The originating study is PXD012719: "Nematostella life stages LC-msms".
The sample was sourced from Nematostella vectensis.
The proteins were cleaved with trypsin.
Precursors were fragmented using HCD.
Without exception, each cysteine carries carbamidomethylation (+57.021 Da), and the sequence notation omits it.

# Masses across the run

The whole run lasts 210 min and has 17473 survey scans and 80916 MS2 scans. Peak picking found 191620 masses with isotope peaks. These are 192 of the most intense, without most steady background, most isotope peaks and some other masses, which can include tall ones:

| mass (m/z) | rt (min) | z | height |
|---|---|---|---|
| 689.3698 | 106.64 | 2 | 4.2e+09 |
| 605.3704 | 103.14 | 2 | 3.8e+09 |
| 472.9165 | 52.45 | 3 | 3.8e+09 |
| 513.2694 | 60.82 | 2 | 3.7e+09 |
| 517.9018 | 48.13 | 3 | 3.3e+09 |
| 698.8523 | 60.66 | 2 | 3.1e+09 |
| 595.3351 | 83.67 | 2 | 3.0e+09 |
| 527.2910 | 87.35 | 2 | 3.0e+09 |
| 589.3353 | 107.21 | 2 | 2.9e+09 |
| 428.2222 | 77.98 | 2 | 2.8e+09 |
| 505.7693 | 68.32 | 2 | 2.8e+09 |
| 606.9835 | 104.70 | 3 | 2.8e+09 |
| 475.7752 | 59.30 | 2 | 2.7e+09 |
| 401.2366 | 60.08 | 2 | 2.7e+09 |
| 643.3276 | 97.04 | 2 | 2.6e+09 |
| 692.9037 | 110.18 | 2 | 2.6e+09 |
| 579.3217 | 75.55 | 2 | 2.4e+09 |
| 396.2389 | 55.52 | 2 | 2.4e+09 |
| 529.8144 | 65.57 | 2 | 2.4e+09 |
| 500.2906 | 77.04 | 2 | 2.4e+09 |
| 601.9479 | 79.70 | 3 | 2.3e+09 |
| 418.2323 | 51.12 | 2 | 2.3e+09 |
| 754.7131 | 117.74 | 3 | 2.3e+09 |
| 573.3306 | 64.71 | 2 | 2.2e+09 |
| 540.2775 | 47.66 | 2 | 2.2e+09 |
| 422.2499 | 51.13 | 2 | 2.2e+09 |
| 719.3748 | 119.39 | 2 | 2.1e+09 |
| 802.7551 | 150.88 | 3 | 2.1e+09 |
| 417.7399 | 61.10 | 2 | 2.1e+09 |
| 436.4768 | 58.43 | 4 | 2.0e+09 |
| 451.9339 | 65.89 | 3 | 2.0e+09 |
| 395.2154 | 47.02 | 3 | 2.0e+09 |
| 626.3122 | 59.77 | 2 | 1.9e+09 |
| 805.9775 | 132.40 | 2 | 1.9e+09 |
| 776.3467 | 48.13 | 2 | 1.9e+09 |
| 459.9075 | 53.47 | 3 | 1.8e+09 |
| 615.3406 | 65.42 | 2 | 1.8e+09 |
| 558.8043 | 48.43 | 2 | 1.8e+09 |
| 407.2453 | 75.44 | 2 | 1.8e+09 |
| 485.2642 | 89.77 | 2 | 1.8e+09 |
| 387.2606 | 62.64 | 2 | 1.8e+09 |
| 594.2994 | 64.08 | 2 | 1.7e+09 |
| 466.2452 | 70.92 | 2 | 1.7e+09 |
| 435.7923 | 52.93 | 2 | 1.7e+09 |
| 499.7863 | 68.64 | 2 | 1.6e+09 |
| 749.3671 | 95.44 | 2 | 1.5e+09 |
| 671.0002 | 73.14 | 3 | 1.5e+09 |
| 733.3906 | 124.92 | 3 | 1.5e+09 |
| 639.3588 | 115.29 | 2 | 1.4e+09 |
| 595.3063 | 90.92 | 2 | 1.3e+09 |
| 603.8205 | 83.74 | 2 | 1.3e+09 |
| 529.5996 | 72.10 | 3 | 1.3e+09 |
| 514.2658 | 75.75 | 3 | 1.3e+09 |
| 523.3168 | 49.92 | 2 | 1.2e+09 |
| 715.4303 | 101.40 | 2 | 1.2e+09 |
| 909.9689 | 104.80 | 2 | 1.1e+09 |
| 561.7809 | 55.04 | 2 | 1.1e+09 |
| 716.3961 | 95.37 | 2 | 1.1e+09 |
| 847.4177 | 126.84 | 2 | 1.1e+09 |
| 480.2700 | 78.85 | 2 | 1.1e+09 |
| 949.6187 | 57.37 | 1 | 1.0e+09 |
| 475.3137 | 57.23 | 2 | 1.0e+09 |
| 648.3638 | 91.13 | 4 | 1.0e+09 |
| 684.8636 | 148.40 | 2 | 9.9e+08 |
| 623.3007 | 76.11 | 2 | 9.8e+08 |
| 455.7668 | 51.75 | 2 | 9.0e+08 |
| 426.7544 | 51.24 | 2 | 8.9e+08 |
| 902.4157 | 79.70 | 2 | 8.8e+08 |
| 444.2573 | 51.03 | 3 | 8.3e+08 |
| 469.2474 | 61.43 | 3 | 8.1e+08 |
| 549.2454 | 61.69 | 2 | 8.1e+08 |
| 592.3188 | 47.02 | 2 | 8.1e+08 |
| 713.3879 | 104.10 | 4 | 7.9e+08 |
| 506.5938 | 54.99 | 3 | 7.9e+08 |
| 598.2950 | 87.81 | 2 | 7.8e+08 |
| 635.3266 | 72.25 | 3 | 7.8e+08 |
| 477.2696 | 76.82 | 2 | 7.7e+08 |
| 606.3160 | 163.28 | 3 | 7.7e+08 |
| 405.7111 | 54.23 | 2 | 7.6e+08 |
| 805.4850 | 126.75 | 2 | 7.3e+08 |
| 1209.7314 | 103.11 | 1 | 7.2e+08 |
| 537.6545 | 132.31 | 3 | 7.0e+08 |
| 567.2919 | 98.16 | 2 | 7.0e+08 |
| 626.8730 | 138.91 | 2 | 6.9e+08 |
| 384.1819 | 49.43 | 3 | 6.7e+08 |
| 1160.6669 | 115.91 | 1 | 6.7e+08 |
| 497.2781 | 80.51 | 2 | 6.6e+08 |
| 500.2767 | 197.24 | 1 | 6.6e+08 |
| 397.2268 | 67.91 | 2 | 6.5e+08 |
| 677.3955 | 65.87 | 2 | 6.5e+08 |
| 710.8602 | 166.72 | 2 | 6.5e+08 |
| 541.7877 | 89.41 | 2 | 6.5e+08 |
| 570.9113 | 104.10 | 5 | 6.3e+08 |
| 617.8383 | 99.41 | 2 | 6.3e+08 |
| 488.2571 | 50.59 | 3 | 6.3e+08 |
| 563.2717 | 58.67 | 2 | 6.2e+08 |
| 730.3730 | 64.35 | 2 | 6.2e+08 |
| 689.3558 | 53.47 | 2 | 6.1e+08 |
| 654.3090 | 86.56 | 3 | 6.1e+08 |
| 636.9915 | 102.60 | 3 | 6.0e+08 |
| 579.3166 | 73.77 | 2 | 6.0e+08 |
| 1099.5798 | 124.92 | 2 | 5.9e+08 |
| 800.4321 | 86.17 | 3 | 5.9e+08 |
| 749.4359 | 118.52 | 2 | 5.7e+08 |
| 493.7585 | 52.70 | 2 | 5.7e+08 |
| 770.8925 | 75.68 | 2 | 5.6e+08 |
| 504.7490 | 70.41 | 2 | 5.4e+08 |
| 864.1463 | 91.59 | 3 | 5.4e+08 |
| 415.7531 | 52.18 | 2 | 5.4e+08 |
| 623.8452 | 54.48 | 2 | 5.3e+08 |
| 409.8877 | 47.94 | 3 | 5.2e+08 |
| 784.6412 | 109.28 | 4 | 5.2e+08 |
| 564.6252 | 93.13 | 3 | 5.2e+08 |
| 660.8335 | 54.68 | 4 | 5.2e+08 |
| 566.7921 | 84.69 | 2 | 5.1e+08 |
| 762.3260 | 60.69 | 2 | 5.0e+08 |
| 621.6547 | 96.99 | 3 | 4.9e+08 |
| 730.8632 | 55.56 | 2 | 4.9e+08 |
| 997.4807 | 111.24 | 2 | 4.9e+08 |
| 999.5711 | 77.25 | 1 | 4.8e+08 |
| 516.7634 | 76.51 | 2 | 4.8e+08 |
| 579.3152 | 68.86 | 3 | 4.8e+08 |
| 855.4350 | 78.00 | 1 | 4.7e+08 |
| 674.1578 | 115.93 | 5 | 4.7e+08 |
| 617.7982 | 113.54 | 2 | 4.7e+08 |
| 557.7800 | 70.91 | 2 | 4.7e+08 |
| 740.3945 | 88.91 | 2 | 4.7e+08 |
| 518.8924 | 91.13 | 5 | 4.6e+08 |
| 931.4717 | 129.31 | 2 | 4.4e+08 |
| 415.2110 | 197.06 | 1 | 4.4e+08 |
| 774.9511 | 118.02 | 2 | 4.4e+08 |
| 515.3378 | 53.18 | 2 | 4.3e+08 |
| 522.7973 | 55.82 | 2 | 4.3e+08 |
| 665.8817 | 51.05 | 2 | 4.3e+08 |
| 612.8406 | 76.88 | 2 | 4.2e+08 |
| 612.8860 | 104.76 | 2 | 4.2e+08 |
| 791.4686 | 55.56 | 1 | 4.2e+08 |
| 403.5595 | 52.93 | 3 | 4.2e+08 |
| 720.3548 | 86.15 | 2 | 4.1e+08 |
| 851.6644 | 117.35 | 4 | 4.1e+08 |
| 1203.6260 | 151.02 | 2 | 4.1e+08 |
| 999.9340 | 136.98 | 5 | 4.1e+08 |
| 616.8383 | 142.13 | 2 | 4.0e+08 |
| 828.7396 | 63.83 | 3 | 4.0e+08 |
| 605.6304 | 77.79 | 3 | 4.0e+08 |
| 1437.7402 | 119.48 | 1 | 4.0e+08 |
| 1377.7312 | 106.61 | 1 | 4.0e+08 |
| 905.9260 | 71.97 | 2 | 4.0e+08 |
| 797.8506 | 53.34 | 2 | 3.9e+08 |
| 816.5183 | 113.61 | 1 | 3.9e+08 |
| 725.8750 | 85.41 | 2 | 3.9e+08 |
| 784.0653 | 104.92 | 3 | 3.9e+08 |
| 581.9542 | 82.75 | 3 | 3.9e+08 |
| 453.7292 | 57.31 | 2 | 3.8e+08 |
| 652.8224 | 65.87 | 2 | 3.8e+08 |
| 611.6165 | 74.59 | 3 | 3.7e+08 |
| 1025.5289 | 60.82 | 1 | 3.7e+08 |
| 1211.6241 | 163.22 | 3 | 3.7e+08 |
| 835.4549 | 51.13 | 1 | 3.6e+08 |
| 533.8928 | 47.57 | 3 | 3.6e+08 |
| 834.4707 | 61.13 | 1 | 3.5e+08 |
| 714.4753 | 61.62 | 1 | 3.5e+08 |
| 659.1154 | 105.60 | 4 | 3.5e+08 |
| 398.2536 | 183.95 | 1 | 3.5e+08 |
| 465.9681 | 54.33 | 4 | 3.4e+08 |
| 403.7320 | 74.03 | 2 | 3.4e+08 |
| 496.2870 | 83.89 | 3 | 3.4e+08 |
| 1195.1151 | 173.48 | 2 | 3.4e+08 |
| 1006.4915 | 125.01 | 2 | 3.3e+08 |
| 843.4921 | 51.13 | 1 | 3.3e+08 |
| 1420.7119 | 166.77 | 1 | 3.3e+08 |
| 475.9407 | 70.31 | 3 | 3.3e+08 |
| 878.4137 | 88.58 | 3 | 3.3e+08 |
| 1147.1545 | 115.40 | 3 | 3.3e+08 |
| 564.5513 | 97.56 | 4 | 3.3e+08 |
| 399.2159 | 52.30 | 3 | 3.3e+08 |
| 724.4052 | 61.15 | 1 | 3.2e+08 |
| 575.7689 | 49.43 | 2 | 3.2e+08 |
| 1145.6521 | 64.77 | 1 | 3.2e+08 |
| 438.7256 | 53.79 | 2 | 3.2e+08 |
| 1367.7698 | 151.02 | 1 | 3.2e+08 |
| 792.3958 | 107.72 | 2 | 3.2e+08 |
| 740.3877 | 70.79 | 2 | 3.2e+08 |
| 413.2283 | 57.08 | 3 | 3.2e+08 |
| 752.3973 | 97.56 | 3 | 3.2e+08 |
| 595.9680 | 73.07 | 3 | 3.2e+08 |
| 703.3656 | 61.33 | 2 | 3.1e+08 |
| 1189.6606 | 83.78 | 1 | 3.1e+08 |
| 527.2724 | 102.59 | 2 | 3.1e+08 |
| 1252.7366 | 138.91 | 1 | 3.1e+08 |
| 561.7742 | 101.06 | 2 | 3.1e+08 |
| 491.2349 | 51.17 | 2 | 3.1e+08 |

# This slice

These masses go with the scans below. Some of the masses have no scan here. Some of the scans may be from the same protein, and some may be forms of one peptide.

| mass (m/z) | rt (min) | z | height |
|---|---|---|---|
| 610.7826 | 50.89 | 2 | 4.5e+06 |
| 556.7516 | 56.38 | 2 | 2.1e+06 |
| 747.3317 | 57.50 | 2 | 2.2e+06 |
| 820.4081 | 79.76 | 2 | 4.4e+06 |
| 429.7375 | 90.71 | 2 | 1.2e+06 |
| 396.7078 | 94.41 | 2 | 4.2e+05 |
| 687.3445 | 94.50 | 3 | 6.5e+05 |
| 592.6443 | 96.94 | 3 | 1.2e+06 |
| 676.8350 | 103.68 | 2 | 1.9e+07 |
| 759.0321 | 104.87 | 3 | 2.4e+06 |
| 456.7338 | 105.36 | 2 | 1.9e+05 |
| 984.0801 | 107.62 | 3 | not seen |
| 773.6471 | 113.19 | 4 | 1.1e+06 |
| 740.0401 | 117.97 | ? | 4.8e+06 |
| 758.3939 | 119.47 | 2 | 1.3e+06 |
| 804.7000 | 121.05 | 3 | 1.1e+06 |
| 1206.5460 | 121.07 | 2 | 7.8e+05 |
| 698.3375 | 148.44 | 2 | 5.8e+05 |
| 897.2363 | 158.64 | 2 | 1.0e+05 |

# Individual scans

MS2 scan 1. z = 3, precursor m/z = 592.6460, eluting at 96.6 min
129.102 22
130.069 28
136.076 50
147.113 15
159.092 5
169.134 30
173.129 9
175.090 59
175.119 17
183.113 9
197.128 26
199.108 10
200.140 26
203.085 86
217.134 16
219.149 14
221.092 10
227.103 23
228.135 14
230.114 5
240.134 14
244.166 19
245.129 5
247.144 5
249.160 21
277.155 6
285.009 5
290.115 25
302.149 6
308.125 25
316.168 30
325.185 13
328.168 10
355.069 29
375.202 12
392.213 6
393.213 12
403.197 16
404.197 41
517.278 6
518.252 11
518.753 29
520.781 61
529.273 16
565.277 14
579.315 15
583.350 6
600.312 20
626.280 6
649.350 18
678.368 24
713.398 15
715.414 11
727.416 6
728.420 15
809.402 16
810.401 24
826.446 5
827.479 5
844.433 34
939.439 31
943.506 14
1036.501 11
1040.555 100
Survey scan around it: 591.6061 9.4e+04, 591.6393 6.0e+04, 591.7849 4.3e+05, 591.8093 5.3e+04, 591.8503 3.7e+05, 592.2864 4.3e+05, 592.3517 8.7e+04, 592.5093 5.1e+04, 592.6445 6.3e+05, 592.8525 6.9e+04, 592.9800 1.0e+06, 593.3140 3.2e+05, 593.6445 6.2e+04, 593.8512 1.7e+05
Peak assignments:
- y10, 1040.56
- b2, 203.09
- y10++, 520.78
- a2, 175.09
- imm(Y), 136.08
- y8, 844.43
- internal-PV-CO, 169.13
- b3, 316.17
- internal-PV, 197.13
- internal-YGS, 308.13
- internal-YGS-H2O, 290.12
- y1-H2O, 129.10
- internal-LY-CO, 249.16
- y6, 600.31
- y13++, 649.35
- y5, 529.27
- y1, 147.11
- y7, 713.40
- y9, 943.51
- internal-YG, 221.09
- internal-PVM, 328.17
- internal-LY, 277.16
- y4, 392.21
Sequence: MALYGSIPVMLAHSASK
Conf.: 99%

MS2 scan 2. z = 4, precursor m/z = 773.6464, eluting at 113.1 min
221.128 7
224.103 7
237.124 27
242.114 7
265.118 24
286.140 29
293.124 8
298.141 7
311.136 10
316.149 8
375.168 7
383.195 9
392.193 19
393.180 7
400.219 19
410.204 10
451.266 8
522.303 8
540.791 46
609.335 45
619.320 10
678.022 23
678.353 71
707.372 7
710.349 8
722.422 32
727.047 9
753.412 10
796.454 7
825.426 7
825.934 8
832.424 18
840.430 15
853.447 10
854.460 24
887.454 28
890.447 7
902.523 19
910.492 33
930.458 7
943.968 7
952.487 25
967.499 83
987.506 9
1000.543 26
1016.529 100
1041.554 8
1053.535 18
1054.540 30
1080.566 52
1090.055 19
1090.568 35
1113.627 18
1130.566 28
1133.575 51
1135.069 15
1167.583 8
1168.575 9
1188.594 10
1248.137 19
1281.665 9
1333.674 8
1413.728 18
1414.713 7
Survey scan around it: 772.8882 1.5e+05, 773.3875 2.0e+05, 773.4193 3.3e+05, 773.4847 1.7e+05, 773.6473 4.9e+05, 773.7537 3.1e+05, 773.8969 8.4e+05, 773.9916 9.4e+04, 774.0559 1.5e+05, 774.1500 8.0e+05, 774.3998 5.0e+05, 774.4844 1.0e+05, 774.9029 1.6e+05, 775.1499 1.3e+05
Peak assignments:
- y19++, 1016.53
- y10, 1080.57
- y21++, 1133.58
- y10++, 540.79
- internal-GLD, 286.14
- y8, 854.46
- y19+++, 678.02
- y20++, 1090.06
- y13, 1413.73
- b4-H2O, 311.14
- internal-PGVEHV, 619.32
- b5-H2O, 410.20
- y20+++, 727.05
- internal-PGVE, 383.20
- y15++ 13C, 825.93
- internal-DIS, 316.15
- y13++, 707.37
- internal-DIS-H2O, 298.14
- b3-H2O, 224.10
- y15++, 825.43
- b3, 242.11
Sequence: GPSSVGLDISFPGVEHVYGIPEHADSLALK
Conf.: 90%
Apparently also in the isolation window: AEEKPVVSFGGSYGGMLSAYLR, charge 3, m/z 773.39; its peaks: y3 451.27, y4 522.30, y5 609.34, y6 722.42, b7 753.41, y9 967.50, b9 987.51, y10 1130.57, b12 1188.59

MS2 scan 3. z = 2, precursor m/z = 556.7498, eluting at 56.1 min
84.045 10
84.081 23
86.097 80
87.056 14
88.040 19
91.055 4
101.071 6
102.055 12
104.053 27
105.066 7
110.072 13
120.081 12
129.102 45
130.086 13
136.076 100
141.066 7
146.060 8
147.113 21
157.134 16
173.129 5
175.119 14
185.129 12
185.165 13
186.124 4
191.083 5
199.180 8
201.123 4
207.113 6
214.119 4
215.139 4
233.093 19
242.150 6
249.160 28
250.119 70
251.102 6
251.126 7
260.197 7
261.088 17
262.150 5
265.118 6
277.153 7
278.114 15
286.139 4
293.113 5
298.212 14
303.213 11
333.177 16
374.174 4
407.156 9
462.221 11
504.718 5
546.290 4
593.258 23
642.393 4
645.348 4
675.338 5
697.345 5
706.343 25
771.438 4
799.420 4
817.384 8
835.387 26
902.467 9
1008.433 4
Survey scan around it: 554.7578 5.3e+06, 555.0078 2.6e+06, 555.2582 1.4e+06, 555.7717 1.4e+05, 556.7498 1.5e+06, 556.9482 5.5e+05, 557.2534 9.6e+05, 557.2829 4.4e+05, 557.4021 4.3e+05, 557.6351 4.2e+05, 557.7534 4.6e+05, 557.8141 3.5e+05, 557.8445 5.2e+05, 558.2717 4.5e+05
Peak assignments:
- imm(Y), 136.08
- imm(L/I), 86.10
- a2, 250.12
- y1-H2O, 129.10
- imm(M), 104.05
- y7, 835.39
- y6, 706.34
- imm(K-NH3), 84.08
- y5, 593.26
- y1, 147.11
- b2-NH3, 261.09
- y3, 333.18
- b2, 278.11
- a1, 87.06
- y1-NH3, 130.09
- imm(E), 102.06
- y4, 462.22
- imm(E-H2O), 84.05
- b3, 407.16
- internal-YE-CO, 265.12
- internal-YE, 293.11
- internal-EIM, 374.17
Sequence: NYEIMEGEK
Conf.: 99%

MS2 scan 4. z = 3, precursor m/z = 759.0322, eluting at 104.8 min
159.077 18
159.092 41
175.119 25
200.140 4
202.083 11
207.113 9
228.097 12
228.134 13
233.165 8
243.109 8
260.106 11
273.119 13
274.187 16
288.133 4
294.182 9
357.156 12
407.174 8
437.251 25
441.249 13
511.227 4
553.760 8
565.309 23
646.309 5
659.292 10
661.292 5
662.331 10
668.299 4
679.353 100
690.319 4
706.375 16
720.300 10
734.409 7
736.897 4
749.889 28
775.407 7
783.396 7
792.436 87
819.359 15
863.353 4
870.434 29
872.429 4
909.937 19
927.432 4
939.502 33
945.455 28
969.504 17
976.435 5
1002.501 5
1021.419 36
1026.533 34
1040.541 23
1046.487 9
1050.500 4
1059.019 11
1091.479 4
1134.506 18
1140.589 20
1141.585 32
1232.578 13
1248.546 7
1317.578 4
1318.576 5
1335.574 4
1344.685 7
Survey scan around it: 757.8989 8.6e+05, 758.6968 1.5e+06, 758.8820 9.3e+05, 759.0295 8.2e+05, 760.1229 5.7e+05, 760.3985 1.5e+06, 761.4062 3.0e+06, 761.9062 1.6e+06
Peak assignments:
- y5, 679.35
- y6, 792.44
- b10, 1021.42
- y8, 1026.53
- y7, 939.50
- y9 13C, 1141.59
- y1, 175.12
- y3, 437.25
- y4, 565.31
- y9, 1140.59
- b2, 159.08
- b11, 1134.51
- y2, 274.19
- b8, 819.36
- internal-IN, 228.13
- b3-H2O, 228.10
- internal-NS, 202.08
- y5-NH3, 662.33
- b7, 720.30
- b13-H2O++, 659.29
- internal-NQ, 243.11
- y6-NH3, 775.41
- b12, 1248.55
- b13-NH3, 1318.58
- b13-H2O, 1317.58
- b19++, 1050.50
- internal-IN-CO, 200.14
- b13, 1335.57
- b13++, 668.30
Sequence: ASSYSSHVSDINSFLNQYVR via the M+1 peak
Conf.: 90%

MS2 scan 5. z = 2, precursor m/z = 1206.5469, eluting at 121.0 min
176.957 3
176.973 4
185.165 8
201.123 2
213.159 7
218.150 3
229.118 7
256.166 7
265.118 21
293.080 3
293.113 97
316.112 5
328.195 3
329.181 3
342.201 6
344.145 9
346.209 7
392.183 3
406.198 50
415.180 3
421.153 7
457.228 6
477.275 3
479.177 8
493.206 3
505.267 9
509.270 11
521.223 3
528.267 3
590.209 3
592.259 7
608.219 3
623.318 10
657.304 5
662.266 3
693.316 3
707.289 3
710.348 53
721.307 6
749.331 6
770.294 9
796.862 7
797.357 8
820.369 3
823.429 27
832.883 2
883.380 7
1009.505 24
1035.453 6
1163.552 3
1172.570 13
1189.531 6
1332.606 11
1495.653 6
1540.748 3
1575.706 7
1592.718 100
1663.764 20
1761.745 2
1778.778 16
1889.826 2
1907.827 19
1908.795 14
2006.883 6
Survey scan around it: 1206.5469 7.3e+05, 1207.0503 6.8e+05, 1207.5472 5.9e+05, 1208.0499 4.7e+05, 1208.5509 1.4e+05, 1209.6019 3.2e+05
Peak assignments:
- y12, 1592.72
- b2, 293.11
- y6, 710.35
- b3, 406.20
- y7, 823.43
- y8, 1009.51
- a2, 265.12
- y13, 1663.76
- y15, 1907.83
- y14, 1778.78
- y9, 1172.57
- y10, 1332.61
- y4, 509.27
- y5, 623.32
- b4, 505.27
- internal-PYCYW, 770.29
- internal-VED, 344.15
- internal-IV-CO, 185.17
- y12++ 13C, 797.36
- internal-PYC, 421.15
- internal-IV, 213.16
- y12++, 796.86
- y12-NH3, 1575.71
- y3, 346.21
- internal-PYCYWI, 883.38
- internal-VE, 229.12
- internal-IVED, 457.23
- b6, 749.33
- y11, 1495.65
- internal-EIV, 342.20
- y16, 2006.88
- internal-EDA, 316.11
- y2, 218.15
- y6-NH3, 693.32
- y3-NH3, 329.18
- b7, 820.37
- internal-SNYQ, 493.21
- y3-H2O, 328.20
- internal-VEDA, 415.18
- y15-H2O, 1889.83
- y14-NH3, 1761.75
- y2-NH3, 201.12
Sequence: YEIVEDAPYCYWISNYQAK
Conf.: 99%

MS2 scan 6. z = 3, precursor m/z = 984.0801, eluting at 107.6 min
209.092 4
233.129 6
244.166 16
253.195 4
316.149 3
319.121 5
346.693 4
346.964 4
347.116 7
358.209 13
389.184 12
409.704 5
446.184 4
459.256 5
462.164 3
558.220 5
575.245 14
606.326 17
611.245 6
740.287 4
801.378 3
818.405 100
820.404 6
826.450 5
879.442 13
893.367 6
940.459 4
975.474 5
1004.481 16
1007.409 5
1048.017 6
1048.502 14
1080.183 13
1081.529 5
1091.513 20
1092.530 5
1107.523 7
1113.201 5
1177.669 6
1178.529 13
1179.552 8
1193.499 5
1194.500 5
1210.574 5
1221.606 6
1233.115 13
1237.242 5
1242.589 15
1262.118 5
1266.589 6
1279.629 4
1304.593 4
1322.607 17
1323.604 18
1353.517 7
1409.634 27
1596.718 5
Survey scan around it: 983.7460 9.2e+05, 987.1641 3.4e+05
Peak assignments:
- y7, 818.41
- y13, 1409.63
- y9, 1091.51
- y12 13C, 1323.60
- y12, 1322.61
- y5, 606.33
- y2, 244.17
- y8, 1004.48
- internal-PDFTN, 575.25
- y3, 358.21
- b11, 1353.52
- internal-WC, 347.12
- b8, 893.37
- b9, 1007.41
- internal-WC-CO, 319.12
- y4, 459.26
- y7++, 409.70
- b10 13C, 1194.50
- b10, 1193.50
- y12-H2O, 1304.59
- y7-NH3, 801.38
Sequence: NKDGGEYENWCWSGSSSWPDFTNPK via the M+2 peak
Conf.: 99%

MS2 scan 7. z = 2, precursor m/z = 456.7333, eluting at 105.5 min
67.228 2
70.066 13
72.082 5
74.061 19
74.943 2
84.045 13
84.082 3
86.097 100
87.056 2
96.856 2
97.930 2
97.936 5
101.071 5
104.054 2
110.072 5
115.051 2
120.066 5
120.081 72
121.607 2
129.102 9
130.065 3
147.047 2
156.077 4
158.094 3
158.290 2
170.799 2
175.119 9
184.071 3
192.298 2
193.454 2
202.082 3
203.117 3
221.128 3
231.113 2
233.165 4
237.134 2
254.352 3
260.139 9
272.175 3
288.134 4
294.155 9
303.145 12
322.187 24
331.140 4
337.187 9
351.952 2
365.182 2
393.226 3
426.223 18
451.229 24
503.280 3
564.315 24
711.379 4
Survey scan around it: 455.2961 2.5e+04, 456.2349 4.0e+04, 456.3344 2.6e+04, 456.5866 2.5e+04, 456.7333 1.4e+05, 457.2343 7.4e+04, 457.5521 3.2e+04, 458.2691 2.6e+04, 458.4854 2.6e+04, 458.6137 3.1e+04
Peak assignments:
- imm(L/I), 86.10
- imm(F), 120.08
- y4, 564.32
- y2, 322.19
- y3, 451.23
- imm(E-H2O), 84.05
- y1, 175.12
- b3-H2O, 331.14
- y5, 711.38
- b2-H2O, 184.07
- y1-NH3, 158.09
- b2, 202.08
- imm(N), 87.06
Sequence: SNFLEFR
Conf.: 99%

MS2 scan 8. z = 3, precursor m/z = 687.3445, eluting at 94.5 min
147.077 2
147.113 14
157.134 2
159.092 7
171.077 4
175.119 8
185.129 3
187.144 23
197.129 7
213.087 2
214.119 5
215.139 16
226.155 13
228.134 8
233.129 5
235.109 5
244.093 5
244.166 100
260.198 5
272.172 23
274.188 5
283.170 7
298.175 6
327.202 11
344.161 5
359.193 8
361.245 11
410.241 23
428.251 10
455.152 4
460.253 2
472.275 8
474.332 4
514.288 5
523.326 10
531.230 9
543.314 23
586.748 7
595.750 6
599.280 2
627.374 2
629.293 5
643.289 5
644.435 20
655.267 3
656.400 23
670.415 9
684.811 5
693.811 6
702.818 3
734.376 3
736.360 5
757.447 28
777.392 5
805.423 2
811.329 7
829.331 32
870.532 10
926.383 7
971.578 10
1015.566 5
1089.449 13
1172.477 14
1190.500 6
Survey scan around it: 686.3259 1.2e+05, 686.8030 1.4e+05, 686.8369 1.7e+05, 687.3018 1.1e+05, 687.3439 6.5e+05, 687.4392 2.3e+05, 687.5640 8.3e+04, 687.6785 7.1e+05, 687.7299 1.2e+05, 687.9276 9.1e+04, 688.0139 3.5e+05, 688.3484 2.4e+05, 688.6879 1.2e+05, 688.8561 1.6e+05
Peak assignments:
- y2, 244.17
- b8, 829.33
- y7, 757.45
- y5, 543.31
- internal-TL-CO, 187.14
- y6, 656.40
- internal-TL, 215.14
- y1, 147.11
- b11-H2O, 1172.48
- b10, 1089.45
- y2-H2O, 226.16
- y9, 971.58
- y8, 870.53
- y3, 359.19
- y4, 472.28
- b11-H2O++, 586.75
- b8-H2O, 811.33
- internal-TL-H2O, 197.13
- b9, 926.38
- b11++, 595.75
- b13-H2O++, 693.81
- b11, 1190.50
- b12-H2O++, 643.29
- b3-H2O, 244.09
- internal-SHDD, 455.15
- b13++, 702.82
- internal-LA, 185.13
- internal-DP, 213.09
- a2, 147.08
- internal-LA-CO, 157.13
- b6, 599.28
Sequence: SSSLSHDDPYTLTLALDPK
Conf.: 99%

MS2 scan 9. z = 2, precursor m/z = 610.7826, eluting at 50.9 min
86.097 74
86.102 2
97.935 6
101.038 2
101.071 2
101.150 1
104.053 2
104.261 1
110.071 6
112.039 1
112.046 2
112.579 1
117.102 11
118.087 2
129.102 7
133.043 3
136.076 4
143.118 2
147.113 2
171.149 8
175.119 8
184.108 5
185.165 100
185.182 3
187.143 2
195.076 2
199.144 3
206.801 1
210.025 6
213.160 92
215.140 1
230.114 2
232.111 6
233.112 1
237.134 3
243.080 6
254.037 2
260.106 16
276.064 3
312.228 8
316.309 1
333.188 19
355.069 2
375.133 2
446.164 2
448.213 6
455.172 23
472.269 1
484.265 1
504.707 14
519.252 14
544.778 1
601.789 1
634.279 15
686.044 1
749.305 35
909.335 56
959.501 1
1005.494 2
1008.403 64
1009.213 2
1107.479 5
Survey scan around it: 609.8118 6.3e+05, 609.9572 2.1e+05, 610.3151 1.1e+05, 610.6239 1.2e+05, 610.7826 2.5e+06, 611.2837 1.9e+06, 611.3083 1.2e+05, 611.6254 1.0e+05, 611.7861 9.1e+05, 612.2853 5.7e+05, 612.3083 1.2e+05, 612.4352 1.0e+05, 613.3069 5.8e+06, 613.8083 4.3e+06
Peak assignments:
- a2, 185.17
- b2, 213.16
- imm(L/I), 86.10
- y9, 1008.40
- y8, 909.34
- y7, 749.31
- y8++, 455.17
- y3, 333.19
- internal-VC, 260.11
- y6, 634.28
- y5, 519.25
- y9++, 504.71
- y1, 175.12
- internal-VV-CO, 171.15
- b3, 312.23
- y4, 448.21
- internal-VC-CO, 232.11
- y10, 1107.48
- internal-CD, 276.06
- imm(C(cam)), 133.04
- internal-VV, 199.14
- y8-H2O++, 446.16
- internal-VCD, 375.13
Sequence: IVVCDDADSAR
Conf.: 99%

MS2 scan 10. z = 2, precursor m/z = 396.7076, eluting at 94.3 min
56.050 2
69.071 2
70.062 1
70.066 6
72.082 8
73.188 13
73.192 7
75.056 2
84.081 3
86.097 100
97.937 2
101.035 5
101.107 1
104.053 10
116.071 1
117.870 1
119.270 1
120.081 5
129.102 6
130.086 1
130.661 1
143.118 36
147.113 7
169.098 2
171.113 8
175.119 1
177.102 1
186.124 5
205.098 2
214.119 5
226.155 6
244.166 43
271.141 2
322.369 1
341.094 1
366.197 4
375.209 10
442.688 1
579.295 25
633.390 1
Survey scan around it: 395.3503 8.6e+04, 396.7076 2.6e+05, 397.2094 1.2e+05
Peak assignments:
- imm(L/I), 86.10
- y2, 244.17
- internal-IG-CO, 143.12
- y5, 579.30
- imm(M), 104.05
- y3, 375.21
- internal-IG, 171.11
- y1, 147.11
- y2-H2O, 226.16
- imm(P), 70.07
- y1-H2O, 129.10
- b1, 101.04
- imm(F), 120.08
- b2, 214.12
- a2, 186.12
- imm(K-NH3), 84.08
- internal-GF, 205.10
- b3, 271.14
- imm(K), 101.11
- y1-NH3, 130.09
- internal-GF-CO, 177.10
Sequence: [Carbamyl]-GIGFMPK
Conf.: 85%

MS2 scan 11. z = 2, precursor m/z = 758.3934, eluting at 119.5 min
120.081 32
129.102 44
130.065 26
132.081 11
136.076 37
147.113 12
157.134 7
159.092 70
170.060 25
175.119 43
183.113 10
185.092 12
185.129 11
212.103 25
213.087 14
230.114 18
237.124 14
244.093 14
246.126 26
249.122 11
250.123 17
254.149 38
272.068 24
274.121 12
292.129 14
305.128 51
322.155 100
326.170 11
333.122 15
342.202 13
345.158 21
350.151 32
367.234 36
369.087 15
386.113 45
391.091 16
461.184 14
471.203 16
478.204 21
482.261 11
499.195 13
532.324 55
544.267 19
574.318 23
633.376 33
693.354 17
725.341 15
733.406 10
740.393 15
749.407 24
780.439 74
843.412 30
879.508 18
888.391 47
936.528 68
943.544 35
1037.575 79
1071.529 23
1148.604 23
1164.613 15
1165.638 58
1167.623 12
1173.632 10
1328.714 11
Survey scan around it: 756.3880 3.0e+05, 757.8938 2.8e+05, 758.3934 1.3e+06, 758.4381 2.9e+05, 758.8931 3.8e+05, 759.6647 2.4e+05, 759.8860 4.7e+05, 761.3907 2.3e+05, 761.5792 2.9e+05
Peak assignments:
- a2, 322.16
- y9, 1037.58
- y6, 780.44
- imm(W), 159.09
- y8, 936.53
- y10, 1165.64
- y4, 532.32
- y1, 175.12
- imm(Y), 136.08
- y5, 633.38
- imm(F), 120.08
- b2, 350.15
- internal-QT-H2O, 212.10
- y10-H2O++, 574.32
- y10-NH3, 1148.60
- b3, 478.20
- y7, 879.51
- internal-QT, 230.11
- internal-YQ, 292.13
- b3-NH3, 461.18
- y11, 1328.71
- internal-FT, 249.12
Sequence: WYQTGVFTPFLR via the M+1 peak
Conf.: 99%

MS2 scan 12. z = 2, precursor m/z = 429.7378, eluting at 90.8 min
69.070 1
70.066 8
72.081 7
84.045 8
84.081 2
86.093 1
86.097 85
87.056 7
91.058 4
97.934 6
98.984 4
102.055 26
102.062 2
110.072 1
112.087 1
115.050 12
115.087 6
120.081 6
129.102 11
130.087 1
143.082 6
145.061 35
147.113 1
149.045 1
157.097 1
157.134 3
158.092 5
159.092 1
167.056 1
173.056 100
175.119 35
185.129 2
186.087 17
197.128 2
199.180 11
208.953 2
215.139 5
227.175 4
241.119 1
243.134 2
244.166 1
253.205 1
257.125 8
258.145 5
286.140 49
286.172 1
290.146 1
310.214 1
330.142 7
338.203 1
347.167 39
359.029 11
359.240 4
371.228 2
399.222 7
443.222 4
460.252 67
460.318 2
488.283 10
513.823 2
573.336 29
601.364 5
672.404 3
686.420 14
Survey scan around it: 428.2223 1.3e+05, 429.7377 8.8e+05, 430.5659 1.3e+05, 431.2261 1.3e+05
Peak assignments:
- b2, 173.06
- imm(L/I), 86.10
- y4, 460.25
- b3, 286.14
- y3, 347.17
- y1, 175.12
- a2, 145.06
- y5, 573.34
- y6, 686.42
- internal-LI-CO, 199.18
- b4, 399.22
- y3-NH3, 330.14
- y1-NH3, 158.09
- a3, 258.15
- internal-LI, 227.18
- y4-NH3, 443.22
- a4, 371.23
- y2, 290.15
- imm(R-NH3), 112.09
Sequence: DGLIIGDR
Conf.: 99%

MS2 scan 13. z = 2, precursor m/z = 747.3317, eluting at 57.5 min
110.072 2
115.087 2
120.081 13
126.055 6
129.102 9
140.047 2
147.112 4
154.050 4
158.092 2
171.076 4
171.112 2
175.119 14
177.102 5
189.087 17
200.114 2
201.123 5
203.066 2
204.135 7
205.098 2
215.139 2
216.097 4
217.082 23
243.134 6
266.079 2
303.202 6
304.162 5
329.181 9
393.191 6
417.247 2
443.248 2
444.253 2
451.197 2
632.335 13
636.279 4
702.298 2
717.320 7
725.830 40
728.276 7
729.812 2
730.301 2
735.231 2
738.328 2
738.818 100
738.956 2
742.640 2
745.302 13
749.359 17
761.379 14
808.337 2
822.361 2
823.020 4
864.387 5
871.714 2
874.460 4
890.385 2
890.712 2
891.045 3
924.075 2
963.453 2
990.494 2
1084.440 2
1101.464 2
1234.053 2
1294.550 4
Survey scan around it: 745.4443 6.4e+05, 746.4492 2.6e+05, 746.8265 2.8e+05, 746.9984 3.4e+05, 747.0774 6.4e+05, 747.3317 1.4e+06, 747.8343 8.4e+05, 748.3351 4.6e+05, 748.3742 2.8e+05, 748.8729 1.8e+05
Peak assignments:
- prec-NH3++, 738.82
- y6, 749.36
- y1, 175.12
- b6, 745.30
- b6-NH3, 728.28
- y3, 393.19
- y7, 864.39
- y11, 1294.55
- y5, 636.28
- y1-NH3, 158.09
- b1, 200.11
- prec-H2O++, 738.33
- b9, 1101.46
- y8, 963.45
- b9-NH3, 1084.44
Sequence: [Carbamyl]-RGCNVDINEMSR
Conf.: 90%

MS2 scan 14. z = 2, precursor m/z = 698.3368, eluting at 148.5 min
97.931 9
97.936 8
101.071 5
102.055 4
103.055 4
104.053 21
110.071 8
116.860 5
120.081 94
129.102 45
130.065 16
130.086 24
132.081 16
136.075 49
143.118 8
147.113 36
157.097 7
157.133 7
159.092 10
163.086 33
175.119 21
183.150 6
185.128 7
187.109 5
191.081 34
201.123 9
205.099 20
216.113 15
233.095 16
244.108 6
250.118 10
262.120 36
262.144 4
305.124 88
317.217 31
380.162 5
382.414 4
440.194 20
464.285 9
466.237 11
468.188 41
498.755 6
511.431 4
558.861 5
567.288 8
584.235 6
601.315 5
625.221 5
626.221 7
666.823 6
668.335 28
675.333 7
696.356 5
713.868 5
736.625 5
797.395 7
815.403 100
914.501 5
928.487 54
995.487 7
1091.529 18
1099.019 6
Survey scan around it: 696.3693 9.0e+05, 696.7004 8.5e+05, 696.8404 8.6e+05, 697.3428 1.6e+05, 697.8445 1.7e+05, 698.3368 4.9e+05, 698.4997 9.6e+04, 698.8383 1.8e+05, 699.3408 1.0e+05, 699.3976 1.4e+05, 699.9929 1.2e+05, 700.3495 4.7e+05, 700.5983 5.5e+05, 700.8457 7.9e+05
Peak assignments:
- y7, 815.40
- imm(F), 120.08
- b2, 305.12
- y8, 928.49
- imm(Y), 136.08
- b3, 468.19
- b1, 191.08
- a1, 163.09
- y6, 668.34
- y1, 175.12
- a3, 440.19
- y4, 466.24
- y5, 567.29
- y7-H2O, 797.40
Sequence: [Carbamyl]-FNYIFTTGFSR
Conf.: 90%

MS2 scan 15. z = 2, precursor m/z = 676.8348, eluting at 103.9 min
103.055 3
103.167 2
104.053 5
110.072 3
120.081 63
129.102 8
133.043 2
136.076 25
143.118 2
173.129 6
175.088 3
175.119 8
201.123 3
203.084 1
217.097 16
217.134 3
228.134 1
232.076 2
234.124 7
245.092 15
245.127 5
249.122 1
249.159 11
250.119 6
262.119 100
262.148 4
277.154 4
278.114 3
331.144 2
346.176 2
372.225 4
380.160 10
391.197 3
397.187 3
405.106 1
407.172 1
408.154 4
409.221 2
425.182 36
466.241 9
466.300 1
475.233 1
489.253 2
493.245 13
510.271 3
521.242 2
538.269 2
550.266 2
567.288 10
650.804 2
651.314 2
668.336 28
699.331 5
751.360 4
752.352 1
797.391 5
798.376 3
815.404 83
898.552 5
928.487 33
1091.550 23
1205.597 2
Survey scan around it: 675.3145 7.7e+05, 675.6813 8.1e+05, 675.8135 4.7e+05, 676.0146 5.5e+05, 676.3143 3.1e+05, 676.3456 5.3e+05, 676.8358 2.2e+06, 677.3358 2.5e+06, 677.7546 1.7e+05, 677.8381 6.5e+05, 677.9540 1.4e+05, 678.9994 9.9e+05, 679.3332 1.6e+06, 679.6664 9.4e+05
Compared with scan 14, the neutral mass is about 43.00 Da lighter. Recurring here: scan 14's y1, y4, y5, y6, y7 and y8. Shifted by that mass: that scan's b2 to 262.12, b3 to 425.18.
Peak assignments:
- b2, 262.12
- y7, 815.40
- imm(F), 120.08
- b3, 425.18
- y8, 928.49
- y6, 668.34
- imm(Y), 136.08
- y9, 1091.55
- b2-NH3, 245.09
- internal-YI-CO, 249.16
- y5, 567.29
- y4, 466.24
- y1, 175.12
- a2, 234.12
- internal-NY-CO, 250.12
- y2-NH3, 245.13
- y7-H2O, 797.39
- b3-NH3, 408.15
- internal-YI, 277.15
- y2, 262.15
- internal-NY, 278.11
- a4, 510.27
- y7-NH3, 798.38
- a3, 397.19
- internal-NYI, 391.20
- y3, 409.22
- b4, 538.27
- y6-NH3, 651.31
- y10, 1205.60
- b4-NH3, 521.24
- y5-NH3, 550.27
- internal-FT, 249.12
- b3-H2O, 407.17
Sequence: FNYIFTTGFSR
Conf.: 99%

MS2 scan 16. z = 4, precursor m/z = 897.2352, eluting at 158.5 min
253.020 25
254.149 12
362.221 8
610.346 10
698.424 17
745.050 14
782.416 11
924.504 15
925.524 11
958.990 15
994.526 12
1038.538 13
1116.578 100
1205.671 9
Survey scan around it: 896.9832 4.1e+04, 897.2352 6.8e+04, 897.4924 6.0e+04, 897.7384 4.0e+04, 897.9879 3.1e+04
Peak assignments:
- y21++, 1116.58
- y6, 698.42
- y8, 924.50
- y18++, 958.99
- y9, 1038.54
- b3-H2O, 254.15
- y19++, 994.53
- y22+++, 782.42
Sequence: ASIPMILSLGVTGLPFAGADVGGFFKNPEPELLAR via the M+1 peak
Conf.: 60%

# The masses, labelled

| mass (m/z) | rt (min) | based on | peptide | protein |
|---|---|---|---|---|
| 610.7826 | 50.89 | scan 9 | IVVCDDADSAR | Uncharacterized protein (A7SJ78) |
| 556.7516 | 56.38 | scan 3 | NYEIMEGEK | Band 7 domain-containing protein (A7T0H4) |
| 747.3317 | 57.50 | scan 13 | [Carbamyl]-RGCNVDINEMSR | Coronin (A7SAI2) |
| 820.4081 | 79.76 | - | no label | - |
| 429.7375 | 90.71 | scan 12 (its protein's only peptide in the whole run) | DGLIIGDR | Ras-GEF domain-containing protein (A7RT22) (rests on one peptide) |
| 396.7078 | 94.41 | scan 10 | [Carbamyl]-GIGFMPK | Coronin (A7SAI2) |
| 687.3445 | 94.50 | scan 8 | SSSLSHDDPYTLTLALDPK | Glucosidase II subunit alpha (A7RJ81) |
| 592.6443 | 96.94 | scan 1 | MALYGSIPVMLAHSASK | Glucosidase II subunit alpha (A7RJ81) |
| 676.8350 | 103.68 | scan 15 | FNYIFTTGFSR | Coronin (A7SAI2) |
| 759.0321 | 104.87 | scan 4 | ASSYSSHVSDINSFLNQYVR via the M+1 peak | Sodium/potassium-transporting ATPase subunit beta (A7SVE8) |
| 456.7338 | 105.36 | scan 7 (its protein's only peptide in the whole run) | SNFLEFR | Uncharacterized protein (A7SXH8) (rests on one peptide) |
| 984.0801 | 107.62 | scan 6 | NKDGGEYENWCWSGSSSWPDFTNPK via the M+2 peak | Glucosidase II subunit alpha (A7RJ81) |
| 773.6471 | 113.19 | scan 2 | GPSSVGLDISFPGVEHVYGIPEHADSLALK | Glucosidase II subunit alpha (A7RJ81) |
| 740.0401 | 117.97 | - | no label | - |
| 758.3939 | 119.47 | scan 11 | WYQTGVFTPFLR via the M+1 peak | Glucosidase II subunit alpha (A7RJ81) |
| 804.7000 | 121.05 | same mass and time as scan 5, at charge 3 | YEIVEDAPYCYWISNYQAK | Coronin (A7SAI2) |
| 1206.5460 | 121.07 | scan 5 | YEIVEDAPYCYWISNYQAK | Coronin (A7SAI2) |
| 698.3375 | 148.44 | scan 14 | [Carbamyl]-FNYIFTTGFSR | Coronin (A7SAI2) |
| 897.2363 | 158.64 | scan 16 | ASIPMILSLGVTGLPFAGADVGGFFKNPEPELLAR via the M+1 peak (uncertain) | Glucosidase II subunit alpha (A7RJ81), if the peptide is right |

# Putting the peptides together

- Scans 1, 2, 6, 8 and 11: 5 peptides of Glucosidase II subunit alpha (NEMVEDRAFT_v1g238696, A7RJ81). These scans cover residues 239-268, 292-308, 433-457, 604-615 and 760-778 of its 917 residues. Scan 16 may belong here too.
- Scans 5, 10, 13, 14 and 15: 4 peptides of Coronin (NEMVEDRAFT_v1g12130, A7SAI2). These scans cover residues 227-237, 290-308 and 313-331 of its 394 residues.